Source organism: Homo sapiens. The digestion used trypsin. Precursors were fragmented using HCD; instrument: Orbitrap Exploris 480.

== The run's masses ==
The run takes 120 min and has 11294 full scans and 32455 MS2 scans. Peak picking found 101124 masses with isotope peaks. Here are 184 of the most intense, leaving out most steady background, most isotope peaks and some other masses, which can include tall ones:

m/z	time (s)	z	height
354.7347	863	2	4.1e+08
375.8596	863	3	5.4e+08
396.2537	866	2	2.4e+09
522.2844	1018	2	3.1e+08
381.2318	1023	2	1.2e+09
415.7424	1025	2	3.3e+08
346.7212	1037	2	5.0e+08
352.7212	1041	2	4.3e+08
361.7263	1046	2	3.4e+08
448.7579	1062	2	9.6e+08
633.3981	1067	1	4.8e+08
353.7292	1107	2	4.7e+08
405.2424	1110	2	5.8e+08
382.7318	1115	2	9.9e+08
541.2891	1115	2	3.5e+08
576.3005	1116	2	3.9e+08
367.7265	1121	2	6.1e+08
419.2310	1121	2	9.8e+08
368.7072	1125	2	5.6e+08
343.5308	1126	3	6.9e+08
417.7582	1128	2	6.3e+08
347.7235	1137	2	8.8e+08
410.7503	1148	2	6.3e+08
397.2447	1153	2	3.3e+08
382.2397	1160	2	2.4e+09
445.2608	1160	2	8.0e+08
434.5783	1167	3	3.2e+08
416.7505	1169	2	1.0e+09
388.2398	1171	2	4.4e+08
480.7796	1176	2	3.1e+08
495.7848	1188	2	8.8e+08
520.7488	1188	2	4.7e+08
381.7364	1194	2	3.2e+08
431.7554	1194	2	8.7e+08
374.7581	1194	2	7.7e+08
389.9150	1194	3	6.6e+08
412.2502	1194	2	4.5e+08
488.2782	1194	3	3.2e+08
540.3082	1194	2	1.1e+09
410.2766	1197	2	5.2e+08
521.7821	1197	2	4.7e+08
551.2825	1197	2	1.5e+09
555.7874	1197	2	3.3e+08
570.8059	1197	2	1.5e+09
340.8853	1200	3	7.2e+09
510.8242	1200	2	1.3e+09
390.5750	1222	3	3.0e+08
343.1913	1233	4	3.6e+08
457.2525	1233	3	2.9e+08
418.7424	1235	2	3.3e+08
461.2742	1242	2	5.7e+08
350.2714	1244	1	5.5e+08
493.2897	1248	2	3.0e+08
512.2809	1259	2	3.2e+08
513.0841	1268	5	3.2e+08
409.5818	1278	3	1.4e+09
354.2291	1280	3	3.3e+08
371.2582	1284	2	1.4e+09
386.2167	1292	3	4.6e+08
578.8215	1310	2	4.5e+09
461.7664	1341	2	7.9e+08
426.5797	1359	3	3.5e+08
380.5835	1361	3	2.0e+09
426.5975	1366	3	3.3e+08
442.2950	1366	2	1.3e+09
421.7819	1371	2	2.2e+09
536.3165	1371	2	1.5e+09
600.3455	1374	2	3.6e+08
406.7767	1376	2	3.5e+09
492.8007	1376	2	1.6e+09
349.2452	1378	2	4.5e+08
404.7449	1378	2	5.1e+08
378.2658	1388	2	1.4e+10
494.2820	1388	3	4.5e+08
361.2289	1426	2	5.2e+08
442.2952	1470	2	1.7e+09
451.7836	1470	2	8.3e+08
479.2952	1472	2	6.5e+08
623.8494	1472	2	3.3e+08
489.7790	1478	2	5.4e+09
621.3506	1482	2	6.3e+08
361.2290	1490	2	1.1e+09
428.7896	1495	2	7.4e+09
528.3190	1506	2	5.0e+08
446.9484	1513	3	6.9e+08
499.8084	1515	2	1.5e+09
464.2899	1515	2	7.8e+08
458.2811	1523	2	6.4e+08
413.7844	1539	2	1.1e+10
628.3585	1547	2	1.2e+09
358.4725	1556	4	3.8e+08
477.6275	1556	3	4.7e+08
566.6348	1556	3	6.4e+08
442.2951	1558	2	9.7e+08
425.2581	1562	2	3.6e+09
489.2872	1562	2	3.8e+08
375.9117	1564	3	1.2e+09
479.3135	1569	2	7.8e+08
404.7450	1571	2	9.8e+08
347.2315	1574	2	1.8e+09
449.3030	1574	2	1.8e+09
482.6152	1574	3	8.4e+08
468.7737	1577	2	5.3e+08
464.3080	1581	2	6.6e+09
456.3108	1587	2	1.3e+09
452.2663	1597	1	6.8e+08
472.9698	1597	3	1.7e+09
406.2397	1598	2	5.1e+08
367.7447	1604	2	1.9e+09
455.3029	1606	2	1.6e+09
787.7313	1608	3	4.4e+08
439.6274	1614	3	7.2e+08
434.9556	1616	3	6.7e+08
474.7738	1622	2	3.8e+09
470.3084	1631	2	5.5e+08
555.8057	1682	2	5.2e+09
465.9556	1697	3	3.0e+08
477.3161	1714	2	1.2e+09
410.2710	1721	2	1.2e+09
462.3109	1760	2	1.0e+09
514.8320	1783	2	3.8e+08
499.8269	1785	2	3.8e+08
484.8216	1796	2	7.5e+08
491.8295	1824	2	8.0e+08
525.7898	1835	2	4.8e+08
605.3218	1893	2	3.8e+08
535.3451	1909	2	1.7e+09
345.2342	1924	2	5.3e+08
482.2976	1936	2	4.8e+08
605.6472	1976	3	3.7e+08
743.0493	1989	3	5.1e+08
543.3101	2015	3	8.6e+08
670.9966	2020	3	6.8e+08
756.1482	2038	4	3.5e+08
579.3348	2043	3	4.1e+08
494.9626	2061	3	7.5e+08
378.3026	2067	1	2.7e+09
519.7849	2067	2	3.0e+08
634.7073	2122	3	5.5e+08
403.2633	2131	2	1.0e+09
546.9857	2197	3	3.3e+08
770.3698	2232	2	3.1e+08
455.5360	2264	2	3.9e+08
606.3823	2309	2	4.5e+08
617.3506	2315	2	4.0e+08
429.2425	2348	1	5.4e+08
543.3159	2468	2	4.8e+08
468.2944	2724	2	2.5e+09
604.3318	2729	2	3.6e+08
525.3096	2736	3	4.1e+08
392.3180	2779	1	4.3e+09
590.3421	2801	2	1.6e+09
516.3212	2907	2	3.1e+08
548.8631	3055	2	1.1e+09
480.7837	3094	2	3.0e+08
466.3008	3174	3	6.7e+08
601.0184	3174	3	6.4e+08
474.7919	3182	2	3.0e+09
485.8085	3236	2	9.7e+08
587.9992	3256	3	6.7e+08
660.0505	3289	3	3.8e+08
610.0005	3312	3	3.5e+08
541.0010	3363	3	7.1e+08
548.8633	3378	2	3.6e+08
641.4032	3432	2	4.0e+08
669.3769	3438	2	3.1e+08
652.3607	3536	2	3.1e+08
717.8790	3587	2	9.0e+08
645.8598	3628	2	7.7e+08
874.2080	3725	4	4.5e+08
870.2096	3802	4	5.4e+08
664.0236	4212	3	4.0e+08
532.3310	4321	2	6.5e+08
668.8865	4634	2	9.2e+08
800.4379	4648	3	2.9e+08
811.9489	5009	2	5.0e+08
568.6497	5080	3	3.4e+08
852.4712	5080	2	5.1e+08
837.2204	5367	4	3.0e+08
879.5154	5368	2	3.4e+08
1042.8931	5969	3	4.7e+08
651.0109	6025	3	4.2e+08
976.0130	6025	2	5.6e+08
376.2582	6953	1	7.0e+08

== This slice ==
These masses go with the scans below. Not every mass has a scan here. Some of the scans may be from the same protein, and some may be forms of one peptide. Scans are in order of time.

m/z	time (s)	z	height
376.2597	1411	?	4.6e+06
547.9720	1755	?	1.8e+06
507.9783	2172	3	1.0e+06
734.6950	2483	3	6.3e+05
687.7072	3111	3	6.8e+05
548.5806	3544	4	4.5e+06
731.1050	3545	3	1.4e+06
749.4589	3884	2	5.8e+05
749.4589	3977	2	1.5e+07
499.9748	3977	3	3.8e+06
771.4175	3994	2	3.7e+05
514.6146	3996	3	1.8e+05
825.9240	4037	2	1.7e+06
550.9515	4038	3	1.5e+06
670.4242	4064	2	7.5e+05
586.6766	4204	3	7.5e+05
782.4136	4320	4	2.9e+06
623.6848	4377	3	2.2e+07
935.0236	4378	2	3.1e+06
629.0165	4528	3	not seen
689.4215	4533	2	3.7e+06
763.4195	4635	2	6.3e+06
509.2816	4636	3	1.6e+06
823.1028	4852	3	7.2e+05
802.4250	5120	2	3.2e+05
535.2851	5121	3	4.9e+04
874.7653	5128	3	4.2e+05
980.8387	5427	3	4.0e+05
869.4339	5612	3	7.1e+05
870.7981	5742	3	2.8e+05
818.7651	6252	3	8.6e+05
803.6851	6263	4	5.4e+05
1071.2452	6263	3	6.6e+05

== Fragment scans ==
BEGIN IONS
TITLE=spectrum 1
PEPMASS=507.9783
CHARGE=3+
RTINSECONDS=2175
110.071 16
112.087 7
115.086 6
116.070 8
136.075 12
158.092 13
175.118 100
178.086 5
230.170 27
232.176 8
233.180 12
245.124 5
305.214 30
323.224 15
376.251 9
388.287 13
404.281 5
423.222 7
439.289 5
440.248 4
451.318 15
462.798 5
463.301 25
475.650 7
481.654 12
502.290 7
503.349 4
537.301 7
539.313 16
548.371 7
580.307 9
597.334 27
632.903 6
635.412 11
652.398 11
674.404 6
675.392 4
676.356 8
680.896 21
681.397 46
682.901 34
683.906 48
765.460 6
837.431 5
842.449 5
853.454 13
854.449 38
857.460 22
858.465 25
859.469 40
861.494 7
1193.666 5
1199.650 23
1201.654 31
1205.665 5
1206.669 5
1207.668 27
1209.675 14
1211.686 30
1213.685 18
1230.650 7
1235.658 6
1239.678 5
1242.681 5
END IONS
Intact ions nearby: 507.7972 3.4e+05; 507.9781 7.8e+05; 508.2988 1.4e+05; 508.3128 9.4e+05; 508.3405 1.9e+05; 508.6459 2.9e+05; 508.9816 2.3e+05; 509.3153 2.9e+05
Candidates:
* (tmtpro)-STK(tmtpro)PPLDR, 0.75
Source protein: Lymphocyte cytosolic protein 2 (LCP2, Q13094), if the peptide is right
Assignments: 175.118: y1 | 597.334: y5 | 463.301: b3²⁺ | 674.404: b7²⁺ | 158.092: y1-NH3 | 580.307: y5-NH3 | 112.087: R-NH3 immonium | 305.214: intact tag

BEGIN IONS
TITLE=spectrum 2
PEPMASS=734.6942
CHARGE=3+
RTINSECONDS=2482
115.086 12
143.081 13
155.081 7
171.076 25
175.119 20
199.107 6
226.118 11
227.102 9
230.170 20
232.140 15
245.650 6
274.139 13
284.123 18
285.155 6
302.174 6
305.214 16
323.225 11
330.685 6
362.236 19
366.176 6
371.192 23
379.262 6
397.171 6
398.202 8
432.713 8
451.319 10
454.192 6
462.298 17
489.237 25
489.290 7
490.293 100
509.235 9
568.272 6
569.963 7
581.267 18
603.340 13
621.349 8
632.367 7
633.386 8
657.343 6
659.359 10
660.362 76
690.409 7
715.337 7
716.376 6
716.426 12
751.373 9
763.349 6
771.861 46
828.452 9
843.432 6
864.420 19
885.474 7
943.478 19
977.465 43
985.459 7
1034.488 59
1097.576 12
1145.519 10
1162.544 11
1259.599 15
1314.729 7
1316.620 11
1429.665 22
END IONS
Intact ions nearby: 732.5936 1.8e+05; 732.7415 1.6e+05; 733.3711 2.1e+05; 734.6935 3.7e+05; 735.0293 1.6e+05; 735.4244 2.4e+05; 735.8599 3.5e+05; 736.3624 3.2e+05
Candidates:
* (tmtpro)-GQP(ox)GP(ox)P(ox)GPQGP(ox)P(ox)GIGYEGR, 0.90
Source protein: Collagen alpha-1(XVIII) chain (COL18A1, P39060)
Assignments: 175.119: y1 | 232.140: y2 | 581.267: y5 | 751.373: y7 | 864.420: y8 | 432.713: y8²⁺ | 977.465: y9 | 489.237: y9²⁺ | 1034.488: y10 | 1162.544: y11 | 1259.599: y12 | 1316.620: y13 | 1429.665: y14 | 715.337: y14²⁺ | 771.861: y15²⁺ | 362.236: b1 | 490.293: b2 | 603.340: b3 | 660.362: b4 | 943.478: b7 | 509.235: y10-NH3²⁺ | 1145.519: y11-NH3 | 763.349: y15-NH3²⁺ | 462.298: a2 | 632.367: a4 | 143.081: int P(ox)G-CO | 155.081: int GP | 171.076: int P(ox)G | 199.107: int P(ox)P(ox)-CO | 226.118: int PQ | 227.102: int P(ox)P(ox) | 284.123: int P(ox)GP(ox) | 397.171: int P(ox)GP(ox)P(ox) | 454.192: int P(ox)GP(ox)P(ox)G | 305.214: intact tag

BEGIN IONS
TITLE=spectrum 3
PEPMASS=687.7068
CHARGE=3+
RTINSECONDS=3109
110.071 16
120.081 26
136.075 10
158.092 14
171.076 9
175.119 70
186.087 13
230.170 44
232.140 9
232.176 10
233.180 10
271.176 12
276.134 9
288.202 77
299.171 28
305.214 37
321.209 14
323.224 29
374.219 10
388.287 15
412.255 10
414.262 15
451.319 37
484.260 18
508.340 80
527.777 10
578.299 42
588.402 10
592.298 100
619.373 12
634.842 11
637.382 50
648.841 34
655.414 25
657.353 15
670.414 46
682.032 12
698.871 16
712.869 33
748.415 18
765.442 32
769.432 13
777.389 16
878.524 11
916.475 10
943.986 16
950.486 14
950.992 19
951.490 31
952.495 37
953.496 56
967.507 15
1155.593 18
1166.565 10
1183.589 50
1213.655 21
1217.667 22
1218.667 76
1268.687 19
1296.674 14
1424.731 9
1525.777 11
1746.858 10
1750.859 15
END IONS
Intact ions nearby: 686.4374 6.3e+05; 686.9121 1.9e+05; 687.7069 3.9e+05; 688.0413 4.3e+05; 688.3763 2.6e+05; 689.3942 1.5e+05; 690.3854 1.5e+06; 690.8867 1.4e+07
Candidates:
* (tmtpro)-REFTESQ(deam)LQEGK(tmtpro), 0.99
Source protein: Transgelin (TAGLN, Q01995)
Assignments: 451.319: y1 | 508.340: y2 | 637.382: y3 | 765.442: y4 | 878.524: y5 | 967.507: b5 | 484.260: b5²⁺ | 527.777: b6²⁺ | 1183.589: b7 | 592.298: b7²⁺ | 1296.674: b8 | 648.841: b8²⁺ | 1424.731: b9 | 712.869: b9²⁺ | 777.389: b10²⁺ | 619.373: y3-H2O | 748.415: y4-NH3 | 374.219: y4-H2O²⁺ | 950.486: b5-NH3 | 1166.565: b7-NH3 | 1155.593: a7 | 682.032: precursor-NH3³⁺ | 120.081: F immonium | 305.214: intact tag

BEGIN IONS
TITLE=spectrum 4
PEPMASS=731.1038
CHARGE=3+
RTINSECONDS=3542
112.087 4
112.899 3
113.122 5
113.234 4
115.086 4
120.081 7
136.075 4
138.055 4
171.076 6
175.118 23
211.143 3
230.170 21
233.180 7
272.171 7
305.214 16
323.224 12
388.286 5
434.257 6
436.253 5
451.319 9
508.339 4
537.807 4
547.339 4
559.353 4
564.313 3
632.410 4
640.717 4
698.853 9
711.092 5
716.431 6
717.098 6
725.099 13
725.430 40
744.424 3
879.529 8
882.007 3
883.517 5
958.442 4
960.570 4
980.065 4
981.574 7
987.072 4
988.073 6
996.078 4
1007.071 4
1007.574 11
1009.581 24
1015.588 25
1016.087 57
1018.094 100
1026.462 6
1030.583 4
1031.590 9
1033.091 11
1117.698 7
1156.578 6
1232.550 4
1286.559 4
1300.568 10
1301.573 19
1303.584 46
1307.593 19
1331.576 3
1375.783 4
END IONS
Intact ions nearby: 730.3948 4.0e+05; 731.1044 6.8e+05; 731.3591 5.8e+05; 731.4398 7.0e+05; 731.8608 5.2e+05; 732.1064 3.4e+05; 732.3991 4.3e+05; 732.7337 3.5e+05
Candidates:
* (tmtpro)-ELLREETGAALK(tmtpro)PR, 0.99
Source protein: Collagen alpha-1(XVIII) chain (COL18A1, P39060)
Assignments: 175.118: y1 | 272.171: y2 | 1117.698: y8 | 559.353: y8²⁺ | 1375.783: y10 | 879.529: y13²⁺ | 434.257: b1 | 547.339: b2 | 537.807: b6²⁺ | 744.424: b11²⁺ | 960.570: b12²⁺ | 725.099: precursor-H2O³⁺ | 725.430: precursor-NH3³⁺ | 112.087: R-NH3 immonium | 305.214: intact tag

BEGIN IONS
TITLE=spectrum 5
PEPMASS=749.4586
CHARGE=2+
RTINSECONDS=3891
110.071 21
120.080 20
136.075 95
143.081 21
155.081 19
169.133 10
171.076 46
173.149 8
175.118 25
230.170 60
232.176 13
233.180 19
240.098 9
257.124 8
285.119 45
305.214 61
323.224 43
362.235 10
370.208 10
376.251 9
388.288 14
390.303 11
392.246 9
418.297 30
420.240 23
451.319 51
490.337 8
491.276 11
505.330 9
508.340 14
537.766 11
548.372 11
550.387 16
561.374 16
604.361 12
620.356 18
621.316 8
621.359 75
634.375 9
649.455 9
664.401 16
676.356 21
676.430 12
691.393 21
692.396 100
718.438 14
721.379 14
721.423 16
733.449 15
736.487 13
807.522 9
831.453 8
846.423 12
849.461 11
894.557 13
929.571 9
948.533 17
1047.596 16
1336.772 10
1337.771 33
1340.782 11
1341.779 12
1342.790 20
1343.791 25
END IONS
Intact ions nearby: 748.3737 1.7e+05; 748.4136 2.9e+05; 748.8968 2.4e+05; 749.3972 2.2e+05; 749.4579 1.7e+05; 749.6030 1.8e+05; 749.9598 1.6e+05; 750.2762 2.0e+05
Candidates:
* (tmtpro)-DALSASVVK(tmtpro), 0.99
Source protein: Secreted phosphoprotein 24 (SPP2, Q13103)
Assignments: 451.319: y1 | 550.387: y2 | 649.455: y3 | 736.487: y4 | 807.522: y5 | 894.557: y6 | 420.240: b1 | 491.276: b2 | 604.361: b3 | 691.393: b4 | 849.461: b6 | 948.533: b7 | 1047.596: b8 | 831.453: b6-H2O | 392.246: a1 | 305.214: intact tag

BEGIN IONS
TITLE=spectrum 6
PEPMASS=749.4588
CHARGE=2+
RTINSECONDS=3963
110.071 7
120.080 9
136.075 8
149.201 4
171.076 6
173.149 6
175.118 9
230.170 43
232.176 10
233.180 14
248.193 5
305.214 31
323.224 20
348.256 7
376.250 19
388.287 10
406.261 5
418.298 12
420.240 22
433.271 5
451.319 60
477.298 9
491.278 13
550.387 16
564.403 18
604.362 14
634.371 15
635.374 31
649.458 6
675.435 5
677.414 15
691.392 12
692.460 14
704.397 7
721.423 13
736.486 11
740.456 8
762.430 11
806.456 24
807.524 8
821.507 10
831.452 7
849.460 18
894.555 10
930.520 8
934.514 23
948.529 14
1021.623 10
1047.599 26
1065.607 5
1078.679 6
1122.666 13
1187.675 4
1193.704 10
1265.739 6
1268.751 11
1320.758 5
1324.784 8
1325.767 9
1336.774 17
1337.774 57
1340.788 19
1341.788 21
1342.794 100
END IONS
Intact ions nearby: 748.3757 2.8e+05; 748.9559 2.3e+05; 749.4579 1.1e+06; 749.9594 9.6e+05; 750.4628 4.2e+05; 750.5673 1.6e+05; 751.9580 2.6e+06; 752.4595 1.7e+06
The same precursor as scan 5. Recurring here: scan 5's b7, b8, y1, y2, y3, y4, y5 and y6.
Candidates:
* (tmtpro)-DALSASVVK(tmtpro), 0.99
Source protein: Secreted phosphoprotein 24 (SPP2, Q13103)
Assignments: 451.319: y1 | 550.387: y2 | 649.458: y3 | 736.486: y4 | 807.524: y5 | 894.555: y6 | 1078.679: y8 | 420.240: b1 | 491.278: b2 | 604.362: b3 | 691.392: b4 | 762.430: b5 | 849.460: b6 | 948.529: b7 | 1047.599: b8 | 831.452: b6-H2O | 930.520: b7-H2O | 740.456: precursor-H2O²⁺ | 305.214: intact tag

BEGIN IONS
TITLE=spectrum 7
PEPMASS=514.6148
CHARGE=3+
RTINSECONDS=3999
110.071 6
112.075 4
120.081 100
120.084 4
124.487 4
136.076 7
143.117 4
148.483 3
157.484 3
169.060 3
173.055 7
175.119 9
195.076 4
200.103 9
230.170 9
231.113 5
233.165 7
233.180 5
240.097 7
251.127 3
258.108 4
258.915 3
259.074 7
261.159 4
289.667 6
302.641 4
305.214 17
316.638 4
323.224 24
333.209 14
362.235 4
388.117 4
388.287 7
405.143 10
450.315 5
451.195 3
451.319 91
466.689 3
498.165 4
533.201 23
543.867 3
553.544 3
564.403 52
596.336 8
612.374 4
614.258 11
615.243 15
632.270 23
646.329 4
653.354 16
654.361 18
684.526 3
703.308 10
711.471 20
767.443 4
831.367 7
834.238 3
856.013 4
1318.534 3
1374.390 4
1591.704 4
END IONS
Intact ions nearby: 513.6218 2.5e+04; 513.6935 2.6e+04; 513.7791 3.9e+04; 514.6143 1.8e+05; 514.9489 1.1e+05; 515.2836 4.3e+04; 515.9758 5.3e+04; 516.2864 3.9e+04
Candidates:
* QM(ox)EQVAQFLK(tmtpro), 0.99
Source protein: Transgelin (TAGLN, Q01995)
Assignments: 451.319: y1 | 564.403: y2 | 711.471: y3 | 405.143: b3 | 533.201: b4 | 632.270: b5 | 703.308: b6 | 831.367: b7 | 259.074: b2-NH3 | 388.117: b3-NH3 | 614.258: b5-H2O | 615.243: b5-NH3 | 200.103: int AQ | 233.165: int FL-CO | 240.097: int EQ-H2O | 258.108: int EQ | 261.159: int FL | 120.081: F immonium | 305.214: intact tag

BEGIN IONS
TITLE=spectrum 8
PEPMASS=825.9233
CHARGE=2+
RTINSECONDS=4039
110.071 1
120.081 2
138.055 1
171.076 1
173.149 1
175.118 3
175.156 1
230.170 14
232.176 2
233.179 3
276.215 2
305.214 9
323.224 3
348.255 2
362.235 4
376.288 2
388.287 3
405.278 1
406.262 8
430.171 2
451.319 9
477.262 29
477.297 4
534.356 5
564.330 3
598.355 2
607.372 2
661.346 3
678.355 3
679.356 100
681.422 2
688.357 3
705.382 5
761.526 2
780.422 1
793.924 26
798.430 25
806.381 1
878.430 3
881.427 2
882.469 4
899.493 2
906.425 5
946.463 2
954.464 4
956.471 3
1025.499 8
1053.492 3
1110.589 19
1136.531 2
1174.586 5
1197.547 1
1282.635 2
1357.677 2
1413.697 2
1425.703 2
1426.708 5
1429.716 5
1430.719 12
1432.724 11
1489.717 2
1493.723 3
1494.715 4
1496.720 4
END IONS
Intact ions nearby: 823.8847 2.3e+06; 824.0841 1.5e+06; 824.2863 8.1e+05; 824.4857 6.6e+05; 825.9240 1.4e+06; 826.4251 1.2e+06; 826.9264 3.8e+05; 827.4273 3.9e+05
Candidates:
* (tmtpro)-GDPNW(diox)FM(ox)K(tmtpro), 0.90
Source protein: Transgelin (TAGLN, Q01995)
Assignments: 451.319: y1 | 598.355: y2 | 1174.586: y6 | 362.235: b1 | 477.262: b2 | 688.357: b4 | 906.425: b5 | 1053.492: b6 | 534.356: y2-CH4SO | 681.422: y3-CH4SO | 899.493: y4-CH4SO | 946.463: y4-NH3 | 1110.589: y6-CH4SO | 1136.531: b7-CH4SO | 878.430: a5 | 1025.499: a6 | 793.924: precursor-CH4SO²⁺ | 120.081: F immonium | 305.214: intact tag

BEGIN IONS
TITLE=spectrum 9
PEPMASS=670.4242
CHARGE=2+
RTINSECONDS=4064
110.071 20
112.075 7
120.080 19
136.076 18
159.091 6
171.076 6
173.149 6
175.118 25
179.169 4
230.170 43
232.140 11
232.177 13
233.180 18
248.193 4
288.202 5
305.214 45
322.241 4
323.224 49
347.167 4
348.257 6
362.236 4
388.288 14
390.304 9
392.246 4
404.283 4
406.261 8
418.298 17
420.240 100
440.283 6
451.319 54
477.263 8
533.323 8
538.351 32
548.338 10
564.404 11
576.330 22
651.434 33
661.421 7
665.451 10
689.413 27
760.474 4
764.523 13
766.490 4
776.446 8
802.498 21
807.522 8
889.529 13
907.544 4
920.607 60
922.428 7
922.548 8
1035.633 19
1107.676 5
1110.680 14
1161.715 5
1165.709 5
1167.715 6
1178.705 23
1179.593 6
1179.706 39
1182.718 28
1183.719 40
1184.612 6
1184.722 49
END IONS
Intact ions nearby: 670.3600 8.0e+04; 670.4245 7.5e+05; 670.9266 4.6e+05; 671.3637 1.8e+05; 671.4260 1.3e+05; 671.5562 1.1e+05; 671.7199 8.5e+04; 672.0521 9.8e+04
Candidates:
* (tmtpro)-N(deam)GVILSK(tmtpro), 0.99
Source protein: Transgelin (TAGLN, Q01995)
Assignments: 451.319: y1 | 538.351: y2 | 651.434: y3 | 764.523: y4 | 920.607: y6 | 420.240: b1 | 477.263: b2 | 576.330: b3 | 689.413: b4 | 802.498: b5 | 889.529: b6 | 392.246: a1 | 548.338: a3 | 661.421: precursor-H2O²⁺ | 305.214: intact tag

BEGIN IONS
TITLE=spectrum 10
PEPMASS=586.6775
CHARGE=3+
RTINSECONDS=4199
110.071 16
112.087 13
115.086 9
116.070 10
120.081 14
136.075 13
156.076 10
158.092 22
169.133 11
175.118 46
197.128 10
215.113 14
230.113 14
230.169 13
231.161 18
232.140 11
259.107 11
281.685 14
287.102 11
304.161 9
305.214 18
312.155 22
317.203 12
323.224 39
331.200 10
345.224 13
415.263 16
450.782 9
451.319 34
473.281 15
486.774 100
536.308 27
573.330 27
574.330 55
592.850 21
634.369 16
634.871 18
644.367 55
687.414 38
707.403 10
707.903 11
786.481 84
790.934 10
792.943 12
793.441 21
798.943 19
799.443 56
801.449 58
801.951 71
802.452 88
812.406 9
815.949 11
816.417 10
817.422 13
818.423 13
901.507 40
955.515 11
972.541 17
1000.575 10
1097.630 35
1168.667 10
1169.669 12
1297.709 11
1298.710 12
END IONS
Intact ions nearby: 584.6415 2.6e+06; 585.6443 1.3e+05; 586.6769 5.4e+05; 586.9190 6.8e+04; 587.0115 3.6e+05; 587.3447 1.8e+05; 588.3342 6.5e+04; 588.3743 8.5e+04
Candidates:
* (tmtpro)-REAPVDVLTQIGR, 0.99
Source protein: Voltage-gated monoatomic cation channel TMEM109 (TMEM109, Q9BVC6)
Assignments: 175.118: y1 | 232.140: y2 | 345.224: y3 | 473.281: y4 | 574.330: y5 | 687.414: y6 | 786.481: y7 | 901.507: y8 | 1000.575: y9 | 1097.630: y10 | 1168.667: y11 | 1297.709: y12 | 231.161: b1²⁺ | 331.200: b3²⁺ | 972.541: b6 | 486.774: b6²⁺ | 536.308: b7²⁺ | 592.850: b8²⁺ | 707.403: b10²⁺ | 158.092: y1-NH3 | 215.113: y2-NH3 | 573.330: b2-NH3 | 644.367: b3-NH3 | 955.515: b6-NH3 | 634.369: b9-H2O²⁺ | 169.133: int PV-CO | 197.128: int PV | 230.113: int TQ | 312.155: int PVD | 112.087: R-NH3 immonium | 305.214: intact tag | 634.871: b9-H2O²⁺ 13C | 707.903: b10²⁺ 13C | 1169.669: y11 13C | 1298.710: y12 13C

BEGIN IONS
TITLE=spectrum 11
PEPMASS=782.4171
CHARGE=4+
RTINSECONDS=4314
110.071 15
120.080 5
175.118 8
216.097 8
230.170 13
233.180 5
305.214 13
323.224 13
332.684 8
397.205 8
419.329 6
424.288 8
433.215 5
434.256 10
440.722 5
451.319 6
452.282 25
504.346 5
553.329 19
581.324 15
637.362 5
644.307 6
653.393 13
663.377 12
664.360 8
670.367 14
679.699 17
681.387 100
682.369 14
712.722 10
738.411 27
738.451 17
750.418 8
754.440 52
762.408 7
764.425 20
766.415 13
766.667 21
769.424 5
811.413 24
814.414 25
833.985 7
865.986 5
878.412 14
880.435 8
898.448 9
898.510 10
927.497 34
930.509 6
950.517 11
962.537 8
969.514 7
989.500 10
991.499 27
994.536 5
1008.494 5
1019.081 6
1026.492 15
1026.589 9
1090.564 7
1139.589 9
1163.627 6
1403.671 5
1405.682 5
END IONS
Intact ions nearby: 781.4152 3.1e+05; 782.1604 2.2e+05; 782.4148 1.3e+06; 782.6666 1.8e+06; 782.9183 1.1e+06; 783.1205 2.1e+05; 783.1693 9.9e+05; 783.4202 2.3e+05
Candidates:
* (tmtpro)-EFTESQLQE(me)GK(tmtpro)HVIGLQM(ox)GSNR, 0.65
Source protein: Transgelin (TAGLN, Q01995), if the peptide is right
Assignments: 175.118: y1 | 433.215: y4 | 878.412: y8 | 991.499: y9 | 1090.564: y10 | 930.509: y14²⁺ | 994.536: y15²⁺ | 434.256: b1 | 581.324: b2 | 682.369: b3 | 811.413: b4 | 898.448: b5 | 1139.589: b7 | 950.517: b11²⁺ | 679.699: b12³⁺ | 712.722: b13³⁺ | 750.418: b14³⁺ | 769.424: b15³⁺ | 644.307: y6-CH4SO | 814.414: y8-CH4SO | 927.497: y9-CH4SO | 1163.627: y11-CH4SO | 898.510: y14-CH4SO²⁺ | 962.537: y15-CH4SO²⁺ | 664.360: b3-H2O | 880.435: b5-H2O | 1008.494: b6-H2O | 553.329: a2 | 766.415: precursor-CH4SO⁴⁺ | 110.071: H immonium | 120.080: F immonium | 305.214: intact tag | 766.667: precursor-CH4SO⁴⁺ 13C

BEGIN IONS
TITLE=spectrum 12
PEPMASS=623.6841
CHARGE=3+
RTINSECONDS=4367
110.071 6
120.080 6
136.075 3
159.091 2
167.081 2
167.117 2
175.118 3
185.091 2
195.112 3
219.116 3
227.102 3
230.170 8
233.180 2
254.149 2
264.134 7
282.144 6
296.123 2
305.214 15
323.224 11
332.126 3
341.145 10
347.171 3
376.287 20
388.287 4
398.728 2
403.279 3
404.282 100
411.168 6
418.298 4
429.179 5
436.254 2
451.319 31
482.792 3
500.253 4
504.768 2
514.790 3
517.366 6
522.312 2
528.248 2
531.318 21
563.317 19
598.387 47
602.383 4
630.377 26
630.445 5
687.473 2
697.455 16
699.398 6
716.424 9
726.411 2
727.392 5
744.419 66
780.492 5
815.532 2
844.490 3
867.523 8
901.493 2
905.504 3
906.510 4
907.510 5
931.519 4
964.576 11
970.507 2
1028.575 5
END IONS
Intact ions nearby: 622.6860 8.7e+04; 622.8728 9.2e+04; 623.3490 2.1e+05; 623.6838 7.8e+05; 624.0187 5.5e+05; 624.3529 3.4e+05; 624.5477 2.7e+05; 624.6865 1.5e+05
Candidates:
* (tmtpro)-VPENPPSM(ox)VFK(tmtpro), 0.99
Source protein: Transgelin (TAGLN, Q01995)
Assignments: 451.319: y1 | 598.387: y2 | 697.455: y3 | 844.490: y4 | 931.519: y5 | 1028.575: y6 | 514.790: y6²⁺ | 563.317: y7²⁺ | 404.282: b1 | 630.377: b3 | 744.419: b4 | 780.492: y4-CH4SO | 867.523: y5-CH4SO | 964.576: y6-CH4SO | 482.792: y6-CH4SO²⁺ | 531.318: y7-CH4SO²⁺ | 726.411: b4-H2O | 727.392: b4-NH3 | 376.287: a1 | 602.383: a3 | 716.424: a4 | 167.081: int PS-H2O | 167.117: int PP-CO | 185.091: int PS | 195.112: int PP | 227.102: int PE | 264.134: int PPS-H2O | 282.144: int PPS | 332.126: int PSM(ox) | 341.145: int PEN | 429.179: int PPSM(ox) | 528.248: int PPSM(ox)V | 120.080: F immonium | 305.214: intact tag

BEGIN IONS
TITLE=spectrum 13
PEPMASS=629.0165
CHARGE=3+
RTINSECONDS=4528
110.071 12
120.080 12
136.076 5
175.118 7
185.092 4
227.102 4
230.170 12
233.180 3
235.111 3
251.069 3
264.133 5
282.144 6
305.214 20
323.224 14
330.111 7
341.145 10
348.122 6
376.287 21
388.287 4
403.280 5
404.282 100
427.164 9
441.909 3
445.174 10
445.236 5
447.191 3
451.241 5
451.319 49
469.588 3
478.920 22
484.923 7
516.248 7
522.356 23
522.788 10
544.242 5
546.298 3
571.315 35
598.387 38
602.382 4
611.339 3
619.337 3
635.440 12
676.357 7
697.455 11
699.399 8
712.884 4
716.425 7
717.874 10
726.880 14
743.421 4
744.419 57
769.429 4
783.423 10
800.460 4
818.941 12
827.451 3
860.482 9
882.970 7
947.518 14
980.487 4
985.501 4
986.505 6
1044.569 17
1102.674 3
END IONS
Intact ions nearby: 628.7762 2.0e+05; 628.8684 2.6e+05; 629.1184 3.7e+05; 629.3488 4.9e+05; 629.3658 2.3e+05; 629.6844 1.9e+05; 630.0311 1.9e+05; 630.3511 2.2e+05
Compared with scan 12, this peptide measures about 16.00 Da heavier. The peaks in common include scan 12's b1, b4, y1, y2 and y3. Shifted by that mass, divided by the ion's charge: that scan's y4 to 860.482, y5 to 947.518, y6 to 1044.569, y6²⁺ to 522.788, y7²⁺ to 571.315.
Candidates:
* (tmtpro)-VPENPPSM(diox)VFK(tmtpro), 0.90
Source protein: Transgelin (TAGLN, Q01995)
Assignments: 451.319: y1 | 598.387: y2 | 697.455: y3 | 860.482: y4 | 947.518: y5 | 1044.569: y6 | 522.788: y6²⁺ | 571.315: y7²⁺ | 404.282: b1 | 744.419: b4 | 619.337: y8-H2O²⁺ | 376.287: a1 | 602.382: a3 | 716.425: a4 | 185.092: int PS | 227.102: int PE | 251.069: int SM(diox) | 264.133: int PPS-H2O | 282.144: int PPS | 330.111: int PSM(diox)-H2O | 341.145: int PEN | 348.122: int PSM(diox) | 445.174: int PPSM(diox) | 447.191: int PSM(diox)V | 544.242: int PPSM(diox)V | 120.080: F immonium | 305.214: intact tag

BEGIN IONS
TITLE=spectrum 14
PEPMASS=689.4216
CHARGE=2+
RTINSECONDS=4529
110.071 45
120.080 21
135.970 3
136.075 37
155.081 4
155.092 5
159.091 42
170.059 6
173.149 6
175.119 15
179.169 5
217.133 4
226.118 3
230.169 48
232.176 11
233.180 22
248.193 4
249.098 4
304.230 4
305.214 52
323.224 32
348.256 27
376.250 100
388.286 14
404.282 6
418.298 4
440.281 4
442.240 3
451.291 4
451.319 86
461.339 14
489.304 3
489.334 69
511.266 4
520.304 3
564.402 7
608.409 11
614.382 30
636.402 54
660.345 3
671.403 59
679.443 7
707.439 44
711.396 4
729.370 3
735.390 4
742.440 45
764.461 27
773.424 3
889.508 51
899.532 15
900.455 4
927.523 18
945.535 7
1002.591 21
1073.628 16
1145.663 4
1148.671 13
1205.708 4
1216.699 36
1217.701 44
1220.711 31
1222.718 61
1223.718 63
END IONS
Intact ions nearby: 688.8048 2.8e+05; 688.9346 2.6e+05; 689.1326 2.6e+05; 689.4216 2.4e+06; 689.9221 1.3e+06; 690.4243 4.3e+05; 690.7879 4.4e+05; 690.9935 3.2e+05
Candidates:
* (tmtpro)-AIFAGYK(tmtpro), 0.99
Source protein: Large ribosomal subunit protein eL33 (RPL35A, P18077)
Assignments: 451.319: y1 | 614.382: y2 | 671.403: y3 | 742.440: y4 | 889.508: y5 | 1002.591: y6 | 376.250: b1 | 489.334: b2 | 636.402: b3 | 707.439: b4 | 764.461: b5 | 927.523: b6 | 348.256: a1 | 461.339: a2 | 608.409: a3 | 679.443: a4 | 899.532: a6 | 120.080: F immonium | 136.075: Y immonium | 305.214: intact tag

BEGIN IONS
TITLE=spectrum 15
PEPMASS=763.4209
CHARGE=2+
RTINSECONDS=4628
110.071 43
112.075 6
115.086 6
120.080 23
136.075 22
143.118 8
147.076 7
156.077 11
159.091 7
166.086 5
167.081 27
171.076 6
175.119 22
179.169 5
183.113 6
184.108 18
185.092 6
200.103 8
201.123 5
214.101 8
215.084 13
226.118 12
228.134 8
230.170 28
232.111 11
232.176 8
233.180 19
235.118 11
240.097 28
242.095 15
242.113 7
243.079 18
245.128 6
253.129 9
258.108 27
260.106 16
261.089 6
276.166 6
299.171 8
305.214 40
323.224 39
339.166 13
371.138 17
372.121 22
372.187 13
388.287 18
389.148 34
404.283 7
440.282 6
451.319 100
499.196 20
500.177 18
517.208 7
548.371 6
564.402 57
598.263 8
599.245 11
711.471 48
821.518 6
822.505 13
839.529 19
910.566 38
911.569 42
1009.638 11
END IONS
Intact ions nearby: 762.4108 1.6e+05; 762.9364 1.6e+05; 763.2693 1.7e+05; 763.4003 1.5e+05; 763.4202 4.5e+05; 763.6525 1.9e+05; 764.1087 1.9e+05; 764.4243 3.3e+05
Relative to scan 7, the neutral mass is about 16.00 Da lighter. The peaks in common include that scan's y1, y2 and y3. Moved by the same mass: that scan's b3 to 389.148, b4 to 517.208.
Candidates:
* QMEQVAQFLK(tmtpro), 0.99
Source protein: Transgelin (TAGLN, Q01995)
Assignments: 451.319: y1 | 564.402: y2 | 711.471: y3 | 839.529: y4 | 910.566: y5 | 1009.638: y6 | 260.106: b2 | 389.148: b3 | 517.208: b4 | 821.518: y4-H2O | 822.505: y4-NH3 | 242.095: b2-H2O | 243.079: b2-NH3 | 371.138: b3-H2O | 372.121: b3-NH3 | 499.196: b4-H2O | 500.177: b4-NH3 | 598.263: b5-H2O | 599.245: b5-NH3 | 232.111: a2 | 200.103: int AQ | 228.134: int QV | 240.097: int EQ-H2O | 258.108: int EQ | 261.089: int ME | 299.171: int QVA | 120.080: F immonium | 305.214: intact tag | 911.569: y5 13C

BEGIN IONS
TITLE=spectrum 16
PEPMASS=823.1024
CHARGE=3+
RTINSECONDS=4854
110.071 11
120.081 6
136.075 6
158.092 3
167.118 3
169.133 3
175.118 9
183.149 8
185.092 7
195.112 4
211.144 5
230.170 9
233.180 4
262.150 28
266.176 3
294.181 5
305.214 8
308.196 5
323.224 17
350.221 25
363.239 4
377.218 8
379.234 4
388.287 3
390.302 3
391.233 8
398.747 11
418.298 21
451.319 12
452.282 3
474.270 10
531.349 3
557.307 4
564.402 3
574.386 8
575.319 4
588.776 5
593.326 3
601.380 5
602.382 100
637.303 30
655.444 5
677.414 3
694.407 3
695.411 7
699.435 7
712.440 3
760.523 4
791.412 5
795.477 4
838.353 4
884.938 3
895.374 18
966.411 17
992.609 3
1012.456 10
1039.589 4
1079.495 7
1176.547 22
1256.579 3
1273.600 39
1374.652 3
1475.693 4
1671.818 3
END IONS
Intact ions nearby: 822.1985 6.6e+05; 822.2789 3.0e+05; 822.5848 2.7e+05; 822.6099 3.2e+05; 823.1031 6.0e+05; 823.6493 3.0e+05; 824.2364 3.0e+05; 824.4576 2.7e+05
Candidates:
* (tmtpro)-LP(ox)APPPVTTPPLAGGSSTEDSR, 0.90
Source protein: Collagen alpha-1(XVIII) chain (COL18A1, P39060)
Assignments: 175.118: y1 | 262.150: y2 | 838.353: y8 | 895.374: y9 | 966.411: y10 | 1079.495: y11 | 1176.547: y12 | 588.776: y12²⁺ | 1273.600: y13 | 637.303: y13²⁺ | 1374.652: y14 | 1475.693: y15 | 1671.818: y17 | 884.938: y18²⁺ | 418.298: b1 | 531.349: b2 | 602.382: b3 | 699.435: b4 | 992.609: b7 | 158.092: y1-NH3 | 1256.579: y13-NH3 | 390.302: a1 | 574.386: a3 | 167.118: int PP-CO | 183.149: int PL-CO | 185.092: int P(ox)A | 195.112: int PP | 211.144: int PL | 294.181: int PPV | 308.196: int PPL | 379.234: int PPLA | 391.233: int PPPV | 575.319: int P(ox)APPPV | 593.326: int PPPVTT | 305.214: intact tag

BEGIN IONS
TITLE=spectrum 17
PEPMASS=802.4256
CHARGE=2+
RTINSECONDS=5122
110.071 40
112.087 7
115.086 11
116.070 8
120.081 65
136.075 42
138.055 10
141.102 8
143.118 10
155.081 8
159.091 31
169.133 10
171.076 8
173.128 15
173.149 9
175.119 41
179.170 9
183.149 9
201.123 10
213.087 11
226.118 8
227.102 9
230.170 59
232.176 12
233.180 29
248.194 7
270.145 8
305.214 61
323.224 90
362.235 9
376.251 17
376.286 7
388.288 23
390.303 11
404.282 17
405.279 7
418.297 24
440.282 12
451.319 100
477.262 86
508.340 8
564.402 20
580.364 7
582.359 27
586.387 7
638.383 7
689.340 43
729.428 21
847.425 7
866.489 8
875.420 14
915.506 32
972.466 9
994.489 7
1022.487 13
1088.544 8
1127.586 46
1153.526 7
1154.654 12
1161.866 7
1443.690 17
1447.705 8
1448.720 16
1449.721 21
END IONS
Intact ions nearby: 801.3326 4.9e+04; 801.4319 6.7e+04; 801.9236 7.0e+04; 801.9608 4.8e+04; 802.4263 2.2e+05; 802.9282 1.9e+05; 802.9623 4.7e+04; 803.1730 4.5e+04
Against scan 8, the neutral mass is about 47.00 Da lighter. The peaks in common include scan 8's b1, b2 and y1. Shifted by that mass: scan 8's y6 to 1127.586.
Candidates:
* (tmtpro)-GDPN(deam)WFMK(tmtpro), 0.98
Source protein: Transgelin (TAGLN, Q01995)
Assignments: 451.319: y1 | 582.359: y2 | 729.428: y3 | 915.506: y4 | 1127.586: y6 | 362.235: b1 | 477.262: b2 | 689.340: b4 | 875.420: b5 | 1022.487: b6 | 1153.526: b7 | 847.425: a5 | 994.489: a6 | 120.081: F immonium | 159.091: W immonium | 305.214: intact tag

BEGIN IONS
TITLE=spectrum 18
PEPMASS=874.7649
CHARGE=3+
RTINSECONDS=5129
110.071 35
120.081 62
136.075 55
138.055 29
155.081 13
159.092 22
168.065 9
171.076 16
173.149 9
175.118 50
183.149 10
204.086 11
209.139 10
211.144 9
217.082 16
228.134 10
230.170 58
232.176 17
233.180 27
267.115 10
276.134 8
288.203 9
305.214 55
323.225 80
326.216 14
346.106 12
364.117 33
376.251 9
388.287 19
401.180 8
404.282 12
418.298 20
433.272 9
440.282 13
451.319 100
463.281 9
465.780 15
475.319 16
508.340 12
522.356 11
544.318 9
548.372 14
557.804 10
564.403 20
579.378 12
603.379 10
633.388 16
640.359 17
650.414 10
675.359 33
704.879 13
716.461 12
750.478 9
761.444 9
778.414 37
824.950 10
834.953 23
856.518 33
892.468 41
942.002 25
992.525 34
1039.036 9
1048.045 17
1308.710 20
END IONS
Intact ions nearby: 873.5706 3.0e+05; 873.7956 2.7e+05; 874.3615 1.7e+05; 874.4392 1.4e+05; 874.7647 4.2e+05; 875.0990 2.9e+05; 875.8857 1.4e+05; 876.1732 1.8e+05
Candidates:
* TDM(ox)FQTVDLFEGK(tmtpro)DMAAVQR, 0.99
Source protein: Transgelin (TAGLN, Q01995)
Assignments: 175.118: y1 | 544.318: y5 | 675.359: y6 | 640.359: y9²⁺ | 704.879: y10²⁺ | 778.414: y11²⁺ | 834.953: y12²⁺ | 892.468: y13²⁺ | 942.002: y14²⁺ | 992.525: y15²⁺ | 217.082: b2 | 364.117: b3 | 1048.045: y16-NH3²⁺ | 346.106: b3-H2O | 120.081: F immonium | 305.214: intact tag

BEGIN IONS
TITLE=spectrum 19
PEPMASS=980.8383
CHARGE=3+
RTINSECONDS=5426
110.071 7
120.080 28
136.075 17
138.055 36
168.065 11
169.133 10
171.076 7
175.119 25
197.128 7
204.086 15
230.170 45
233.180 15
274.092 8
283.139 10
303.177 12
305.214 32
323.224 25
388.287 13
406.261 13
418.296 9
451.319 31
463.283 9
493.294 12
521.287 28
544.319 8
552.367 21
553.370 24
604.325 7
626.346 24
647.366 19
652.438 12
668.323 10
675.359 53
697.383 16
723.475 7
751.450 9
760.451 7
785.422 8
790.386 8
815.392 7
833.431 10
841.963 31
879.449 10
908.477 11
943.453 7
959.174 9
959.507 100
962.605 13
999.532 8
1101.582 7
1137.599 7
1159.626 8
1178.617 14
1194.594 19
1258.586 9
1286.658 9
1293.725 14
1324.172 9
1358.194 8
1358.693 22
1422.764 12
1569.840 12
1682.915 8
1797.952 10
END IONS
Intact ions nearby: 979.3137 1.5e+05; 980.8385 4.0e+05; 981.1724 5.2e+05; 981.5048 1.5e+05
Candidates: no peptide assigned

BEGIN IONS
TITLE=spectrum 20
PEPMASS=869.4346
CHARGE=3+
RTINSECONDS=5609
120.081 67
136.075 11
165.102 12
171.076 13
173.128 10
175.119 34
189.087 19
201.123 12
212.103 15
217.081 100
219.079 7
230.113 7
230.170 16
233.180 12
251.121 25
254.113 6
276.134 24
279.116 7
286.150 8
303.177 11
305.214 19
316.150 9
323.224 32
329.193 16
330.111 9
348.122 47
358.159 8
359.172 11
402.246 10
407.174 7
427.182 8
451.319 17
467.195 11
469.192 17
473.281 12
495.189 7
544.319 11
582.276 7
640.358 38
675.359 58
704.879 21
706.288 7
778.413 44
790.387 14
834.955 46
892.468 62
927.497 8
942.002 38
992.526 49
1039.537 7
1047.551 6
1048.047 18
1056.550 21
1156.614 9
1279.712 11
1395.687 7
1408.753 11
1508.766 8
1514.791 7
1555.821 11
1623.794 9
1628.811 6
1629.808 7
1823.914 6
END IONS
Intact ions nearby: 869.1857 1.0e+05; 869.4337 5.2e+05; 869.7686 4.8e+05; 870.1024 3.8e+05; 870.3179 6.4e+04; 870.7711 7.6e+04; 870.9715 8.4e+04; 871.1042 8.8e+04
Against scan 18, the neutral mass is about 15.99 Da lighter. Recurring here: scan 18's y6, y9²⁺, y10²⁺, y11²⁺, y12²⁺, y13²⁺, y14²⁺ and y15²⁺. Shifted by that mass: scan 18's b3 to 348.122.
Candidates:
* TDMFQTVDLFEGK(tmtpro)DMAAVQR, 0.99
Source protein: Transgelin (TAGLN, Q01995)
Assignments: 175.119: y1 | 303.177: y2 | 402.246: y3 | 473.281: y4 | 544.319: y5 | 675.359: y6 | 790.387: y7 | 1279.712: y9 | 640.358: y9²⁺ | 1408.753: y10 | 704.879: y10²⁺ | 1555.821: y11 | 778.413: y11²⁺ | 834.955: y12²⁺ | 892.468: y13²⁺ | 942.002: y14²⁺ | 992.526: y15²⁺ | 1056.550: y16²⁺ | 217.081: b2 | 348.122: b3 | 495.189: b4 | 286.150: y2-NH3 | 1047.551: y16-H2O²⁺ | 1048.047: y16-NH3²⁺ | 330.111: b3-H2O | 706.288: b6-H2O | 189.087: a2 | 467.195: a4 | 173.128: int TV-CO | 201.123: int TV | 212.103: int QT-H2O | 230.113: int QT | 251.121: int MF-CO | 276.134: int FQ | 279.116: int MF | 316.150: int TVD | 407.174: int MFQ | 120.081: F immonium | 305.214: intact tag

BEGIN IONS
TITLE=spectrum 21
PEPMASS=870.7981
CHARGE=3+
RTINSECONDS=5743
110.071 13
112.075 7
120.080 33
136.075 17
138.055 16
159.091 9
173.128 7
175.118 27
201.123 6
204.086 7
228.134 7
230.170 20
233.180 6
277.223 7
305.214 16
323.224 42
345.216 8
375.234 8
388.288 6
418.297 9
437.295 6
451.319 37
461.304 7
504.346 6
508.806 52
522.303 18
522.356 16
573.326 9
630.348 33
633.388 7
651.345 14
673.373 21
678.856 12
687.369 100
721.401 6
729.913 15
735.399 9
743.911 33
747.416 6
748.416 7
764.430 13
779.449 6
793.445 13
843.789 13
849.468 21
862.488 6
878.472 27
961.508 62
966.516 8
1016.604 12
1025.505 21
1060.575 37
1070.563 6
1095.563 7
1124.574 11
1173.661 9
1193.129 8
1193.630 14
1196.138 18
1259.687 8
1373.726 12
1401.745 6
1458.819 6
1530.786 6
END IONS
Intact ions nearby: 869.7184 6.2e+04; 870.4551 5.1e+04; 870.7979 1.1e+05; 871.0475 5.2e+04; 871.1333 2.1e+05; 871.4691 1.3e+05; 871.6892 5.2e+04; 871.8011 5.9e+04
Candidates:
* (tmtpro)-RVEVLDENNLVM(ox)NLEFSIR, 0.99
Source protein: Secreted phosphoprotein 24 (SPP2, Q13103)
Assignments: 175.118: y1 | 375.234: y3 | 522.303: y4 | 651.345: y5 | 764.430: y6 | 878.472: y7 | 1025.505: y8 | 1124.574: y9 | 345.216: b3²⁺ | 1016.604: b6 | 508.806: b6²⁺ | 573.326: b7²⁺ | 1259.687: b8 | 630.348: b8²⁺ | 1373.726: b9 | 687.369: b9²⁺ | 743.911: b10²⁺ | 793.445: b11²⁺ | 961.508: y8-CH4SO | 1060.575: y9-CH4SO | 1173.661: y10-CH4SO | 1401.745: y12-CH4SO | 1530.786: y13-CH4SO | 678.856: b9-NH3²⁺ | 735.399: b10-NH3²⁺ | 849.468: precursor-CH4SO³⁺ | 173.128: int SI-CO | 201.123: int SI | 228.134: int NL | 120.080: F immonium | 305.214: intact tag

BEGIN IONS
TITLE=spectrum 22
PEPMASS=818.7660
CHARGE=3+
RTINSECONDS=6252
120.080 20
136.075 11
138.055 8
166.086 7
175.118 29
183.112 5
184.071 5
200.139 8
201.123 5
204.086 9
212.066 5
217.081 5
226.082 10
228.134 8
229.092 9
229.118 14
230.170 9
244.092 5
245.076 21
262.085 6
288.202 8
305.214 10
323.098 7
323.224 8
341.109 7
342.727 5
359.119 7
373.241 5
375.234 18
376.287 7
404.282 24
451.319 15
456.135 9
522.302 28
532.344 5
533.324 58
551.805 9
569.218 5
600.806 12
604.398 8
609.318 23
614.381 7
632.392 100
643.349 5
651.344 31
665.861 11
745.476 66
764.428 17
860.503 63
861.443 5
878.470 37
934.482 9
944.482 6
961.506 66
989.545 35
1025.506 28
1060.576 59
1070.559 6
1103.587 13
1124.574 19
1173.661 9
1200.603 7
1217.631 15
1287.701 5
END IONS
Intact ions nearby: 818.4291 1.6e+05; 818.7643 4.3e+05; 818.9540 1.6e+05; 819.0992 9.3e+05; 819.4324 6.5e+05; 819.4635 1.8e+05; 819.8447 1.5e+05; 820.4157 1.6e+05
Relative to scan 21, this peptide measures about 156.10 Da lighter. Shared peaks include scan 21's y1, y3, y4, y5, y6, y7, y8 and y9. Shifted by that mass: that scan's b6 to 860.503 (b5 here), b8 to 1103.587 (b7 here), b9 to 1217.631 (b8 here).
Candidates:
* (tmtpro)-VEVLDENNLVM(ox)NLEFSIR, 0.99
Source protein: Secreted phosphoprotein 24 (SPP2, Q13103)
Assignments: 175.118: y1 | 288.202: y2 | 375.234: y3 | 522.302: y4 | 651.344: y5 | 764.428: y6 | 878.470: y7 | 1025.506: y8 | 1124.574: y9 | 404.282: b1 | 533.324: b2 | 632.392: b3 | 745.476: b4 | 860.503: b5 | 989.545: b6 | 1103.587: b7 | 1217.631: b8 | 861.443: y7-NH3 | 961.506: y8-CH4SO | 1060.576: y9-CH4SO | 1173.661: y10-CH4SO | 1287.701: y11-CH4SO | 614.381: b3-H2O | 1200.603: b8-NH3 | 376.287: a1 | 604.398: a3 | 183.112: int SI-H2O | 200.139: int NL-CO | 201.123: int SI | 217.081: int DE-CO | 226.082: int EN-H2O | 228.134: int NL | 229.092: int NN | 229.118: int EV | 244.092: int EN | 245.076: int DE | 262.085: int M(ox)N | 341.109: int DEN-H2O | 359.119: int DEN | 120.080: F immonium | 305.214: intact tag

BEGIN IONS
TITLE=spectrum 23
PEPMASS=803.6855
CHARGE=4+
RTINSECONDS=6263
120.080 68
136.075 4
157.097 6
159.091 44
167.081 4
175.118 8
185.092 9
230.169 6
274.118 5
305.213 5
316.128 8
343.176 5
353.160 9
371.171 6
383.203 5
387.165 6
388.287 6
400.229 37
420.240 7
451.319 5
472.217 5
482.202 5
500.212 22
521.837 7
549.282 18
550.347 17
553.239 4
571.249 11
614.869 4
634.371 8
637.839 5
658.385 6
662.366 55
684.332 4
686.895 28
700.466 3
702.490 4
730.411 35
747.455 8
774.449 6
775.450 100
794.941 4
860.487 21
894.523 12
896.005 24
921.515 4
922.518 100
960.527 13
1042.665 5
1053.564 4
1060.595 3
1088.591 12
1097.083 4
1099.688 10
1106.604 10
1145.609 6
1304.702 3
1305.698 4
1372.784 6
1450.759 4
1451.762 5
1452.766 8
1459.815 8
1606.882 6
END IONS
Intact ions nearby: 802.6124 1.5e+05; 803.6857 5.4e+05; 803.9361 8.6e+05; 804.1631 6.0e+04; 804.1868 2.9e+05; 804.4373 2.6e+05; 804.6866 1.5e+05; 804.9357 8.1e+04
Candidates:
* (tmtpro)-DELLFPSWEALFSGSEGPLK(tmtpro)PGAR, 0.99
Source protein: Collagen alpha-1(XVIII) chain (COL18A1, P39060)
Assignments: 175.118: y1 | 400.229: y4 | 1042.665: y7 | 521.837: y7²⁺ | 1099.688: y8 | 550.347: y8²⁺ | 614.869: y9²⁺ | 658.385: y10²⁺ | 1372.784: y11 | 686.895: y11²⁺ | 1459.815: y12 | 730.411: y12²⁺ | 1606.882: y13 | 860.487: y14²⁺ | 896.005: y15²⁺ | 960.527: y16²⁺ | 1053.564: y17²⁺ | 1097.083: y18²⁺ | 1145.609: y19²⁺ | 420.240: b1 | 549.282: b2 | 662.366: b3 | 775.450: b4 | 922.518: b5 | 1106.604: b7 | 383.203: y4-NH3 | 794.941: y13-H2O²⁺ | 1088.591: b7-H2O | 634.371: a3 | 747.455: a4 | 894.523: a5 | 157.097: int PS-CO | 167.081: int PS-H2O | 185.092: int PS | 274.118: int SW | 316.128: int WE | 353.160: int PSW-H2O | 371.171: int PSW | 387.165: int WEA | 500.212: int PSWE | 571.249: int PSWEA | 684.332: int PSWEAL | 700.466: int GPLK(tmtpro) | 120.080: F immonium | 159.091: W immonium | 305.213: intact tag

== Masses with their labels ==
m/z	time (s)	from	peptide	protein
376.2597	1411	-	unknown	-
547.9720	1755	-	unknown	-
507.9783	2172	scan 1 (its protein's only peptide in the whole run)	(tmtpro)-STK(tmtpro)PPLDR (uncertain)	LCP2, if the peptide is right (rests on one peptide)
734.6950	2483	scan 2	(tmtpro)-GQP(ox)GP(ox)P(ox)GPQGP(ox)P(ox)GIGYEGR	COL18A1
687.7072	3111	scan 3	(tmtpro)-REFTESQ(deam)LQEGK(tmtpro)	TAGLN
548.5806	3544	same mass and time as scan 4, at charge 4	(tmtpro)-ELLREETGAALK(tmtpro)PR	COL18A1
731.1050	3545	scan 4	(tmtpro)-ELLREETGAALK(tmtpro)PR	COL18A1
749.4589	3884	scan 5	(tmtpro)-DALSASVVK(tmtpro)	SPP2
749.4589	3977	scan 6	(tmtpro)-DALSASVVK(tmtpro)	SPP2
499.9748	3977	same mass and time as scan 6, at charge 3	(tmtpro)-DALSASVVK(tmtpro)	SPP2
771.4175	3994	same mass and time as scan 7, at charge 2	QM(ox)EQVAQFLK(tmtpro)	TAGLN
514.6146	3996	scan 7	QM(ox)EQVAQFLK(tmtpro)	TAGLN
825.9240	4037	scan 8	(tmtpro)-GDPNW(diox)FM(ox)K(tmtpro)	TAGLN
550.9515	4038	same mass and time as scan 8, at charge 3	(tmtpro)-GDPNW(diox)FM(ox)K(tmtpro)	TAGLN
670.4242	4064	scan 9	(tmtpro)-N(deam)GVILSK(tmtpro)	TAGLN
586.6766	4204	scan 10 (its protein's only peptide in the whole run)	(tmtpro)-REAPVDVLTQIGR	TMEM109 (rests on one peptide)
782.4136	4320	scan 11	(tmtpro)-EFTESQLQE(me)GK(tmtpro)HVIGLQM(ox)GSNR (uncertain)	TAGLN, if the peptide is right
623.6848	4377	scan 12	(tmtpro)-VPENPPSM(ox)VFK(tmtpro)	TAGLN
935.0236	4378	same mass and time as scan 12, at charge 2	(tmtpro)-VPENPPSM(ox)VFK(tmtpro)	TAGLN
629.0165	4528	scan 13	(tmtpro)-VPENPPSM(diox)VFK(tmtpro)	TAGLN
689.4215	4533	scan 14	(tmtpro)-AIFAGYK(tmtpro)	RPL35A
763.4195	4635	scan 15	QMEQVAQFLK(tmtpro)	TAGLN
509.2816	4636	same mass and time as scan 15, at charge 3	QMEQVAQFLK(tmtpro)	TAGLN
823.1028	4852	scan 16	(tmtpro)-LP(ox)APPPVTTPPLAGGSSTEDSR	COL18A1
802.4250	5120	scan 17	(tmtpro)-GDPN(deam)WFMK(tmtpro)	TAGLN
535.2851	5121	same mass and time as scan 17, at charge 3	(tmtpro)-GDPN(deam)WFMK(tmtpro)	TAGLN
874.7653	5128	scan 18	TDM(ox)FQTVDLFEGK(tmtpro)DMAAVQR	TAGLN
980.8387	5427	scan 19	unknown	-
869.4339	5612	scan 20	TDMFQTVDLFEGK(tmtpro)DMAAVQR	TAGLN
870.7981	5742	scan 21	(tmtpro)-RVEVLDENNLVM(ox)NLEFSIR	SPP2
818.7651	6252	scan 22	(tmtpro)-VEVLDENNLVM(ox)NLEFSIR	SPP2
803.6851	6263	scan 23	(tmtpro)-DELLFPSWEALFSGSEGPLK(tmtpro)PGAR	COL18A1
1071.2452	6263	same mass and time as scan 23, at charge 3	(tmtpro)-DELLFPSWEALFSGSEGPLK(tmtpro)PGAR	COL18A1

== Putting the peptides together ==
- Scans 2, 4, 16 and 23: 4 peptides of Collagen alpha-1(XVIII) chain (COL18A1, P39060). These scans cover residues 675-710, 1380-1398 and 1647-1670 of its 1754 residues.
- Scans 3, 7, 8, 9, 12, 13, 15, 17, 18 and 20: 6 peptides of Transgelin (TAGLN, Q01995). These scans cover residues 58-64, 79-99, 109-128, 147-154 and 161-172 of its 201 residues. Scan 11 may belong here too.
- Scans 5, 6, 21 and 22: 3 peptides of Secreted phosphoprotein 24 (SPP2, Q13103). These scans cover residues 42-50 and 70-88 of its 211 residues.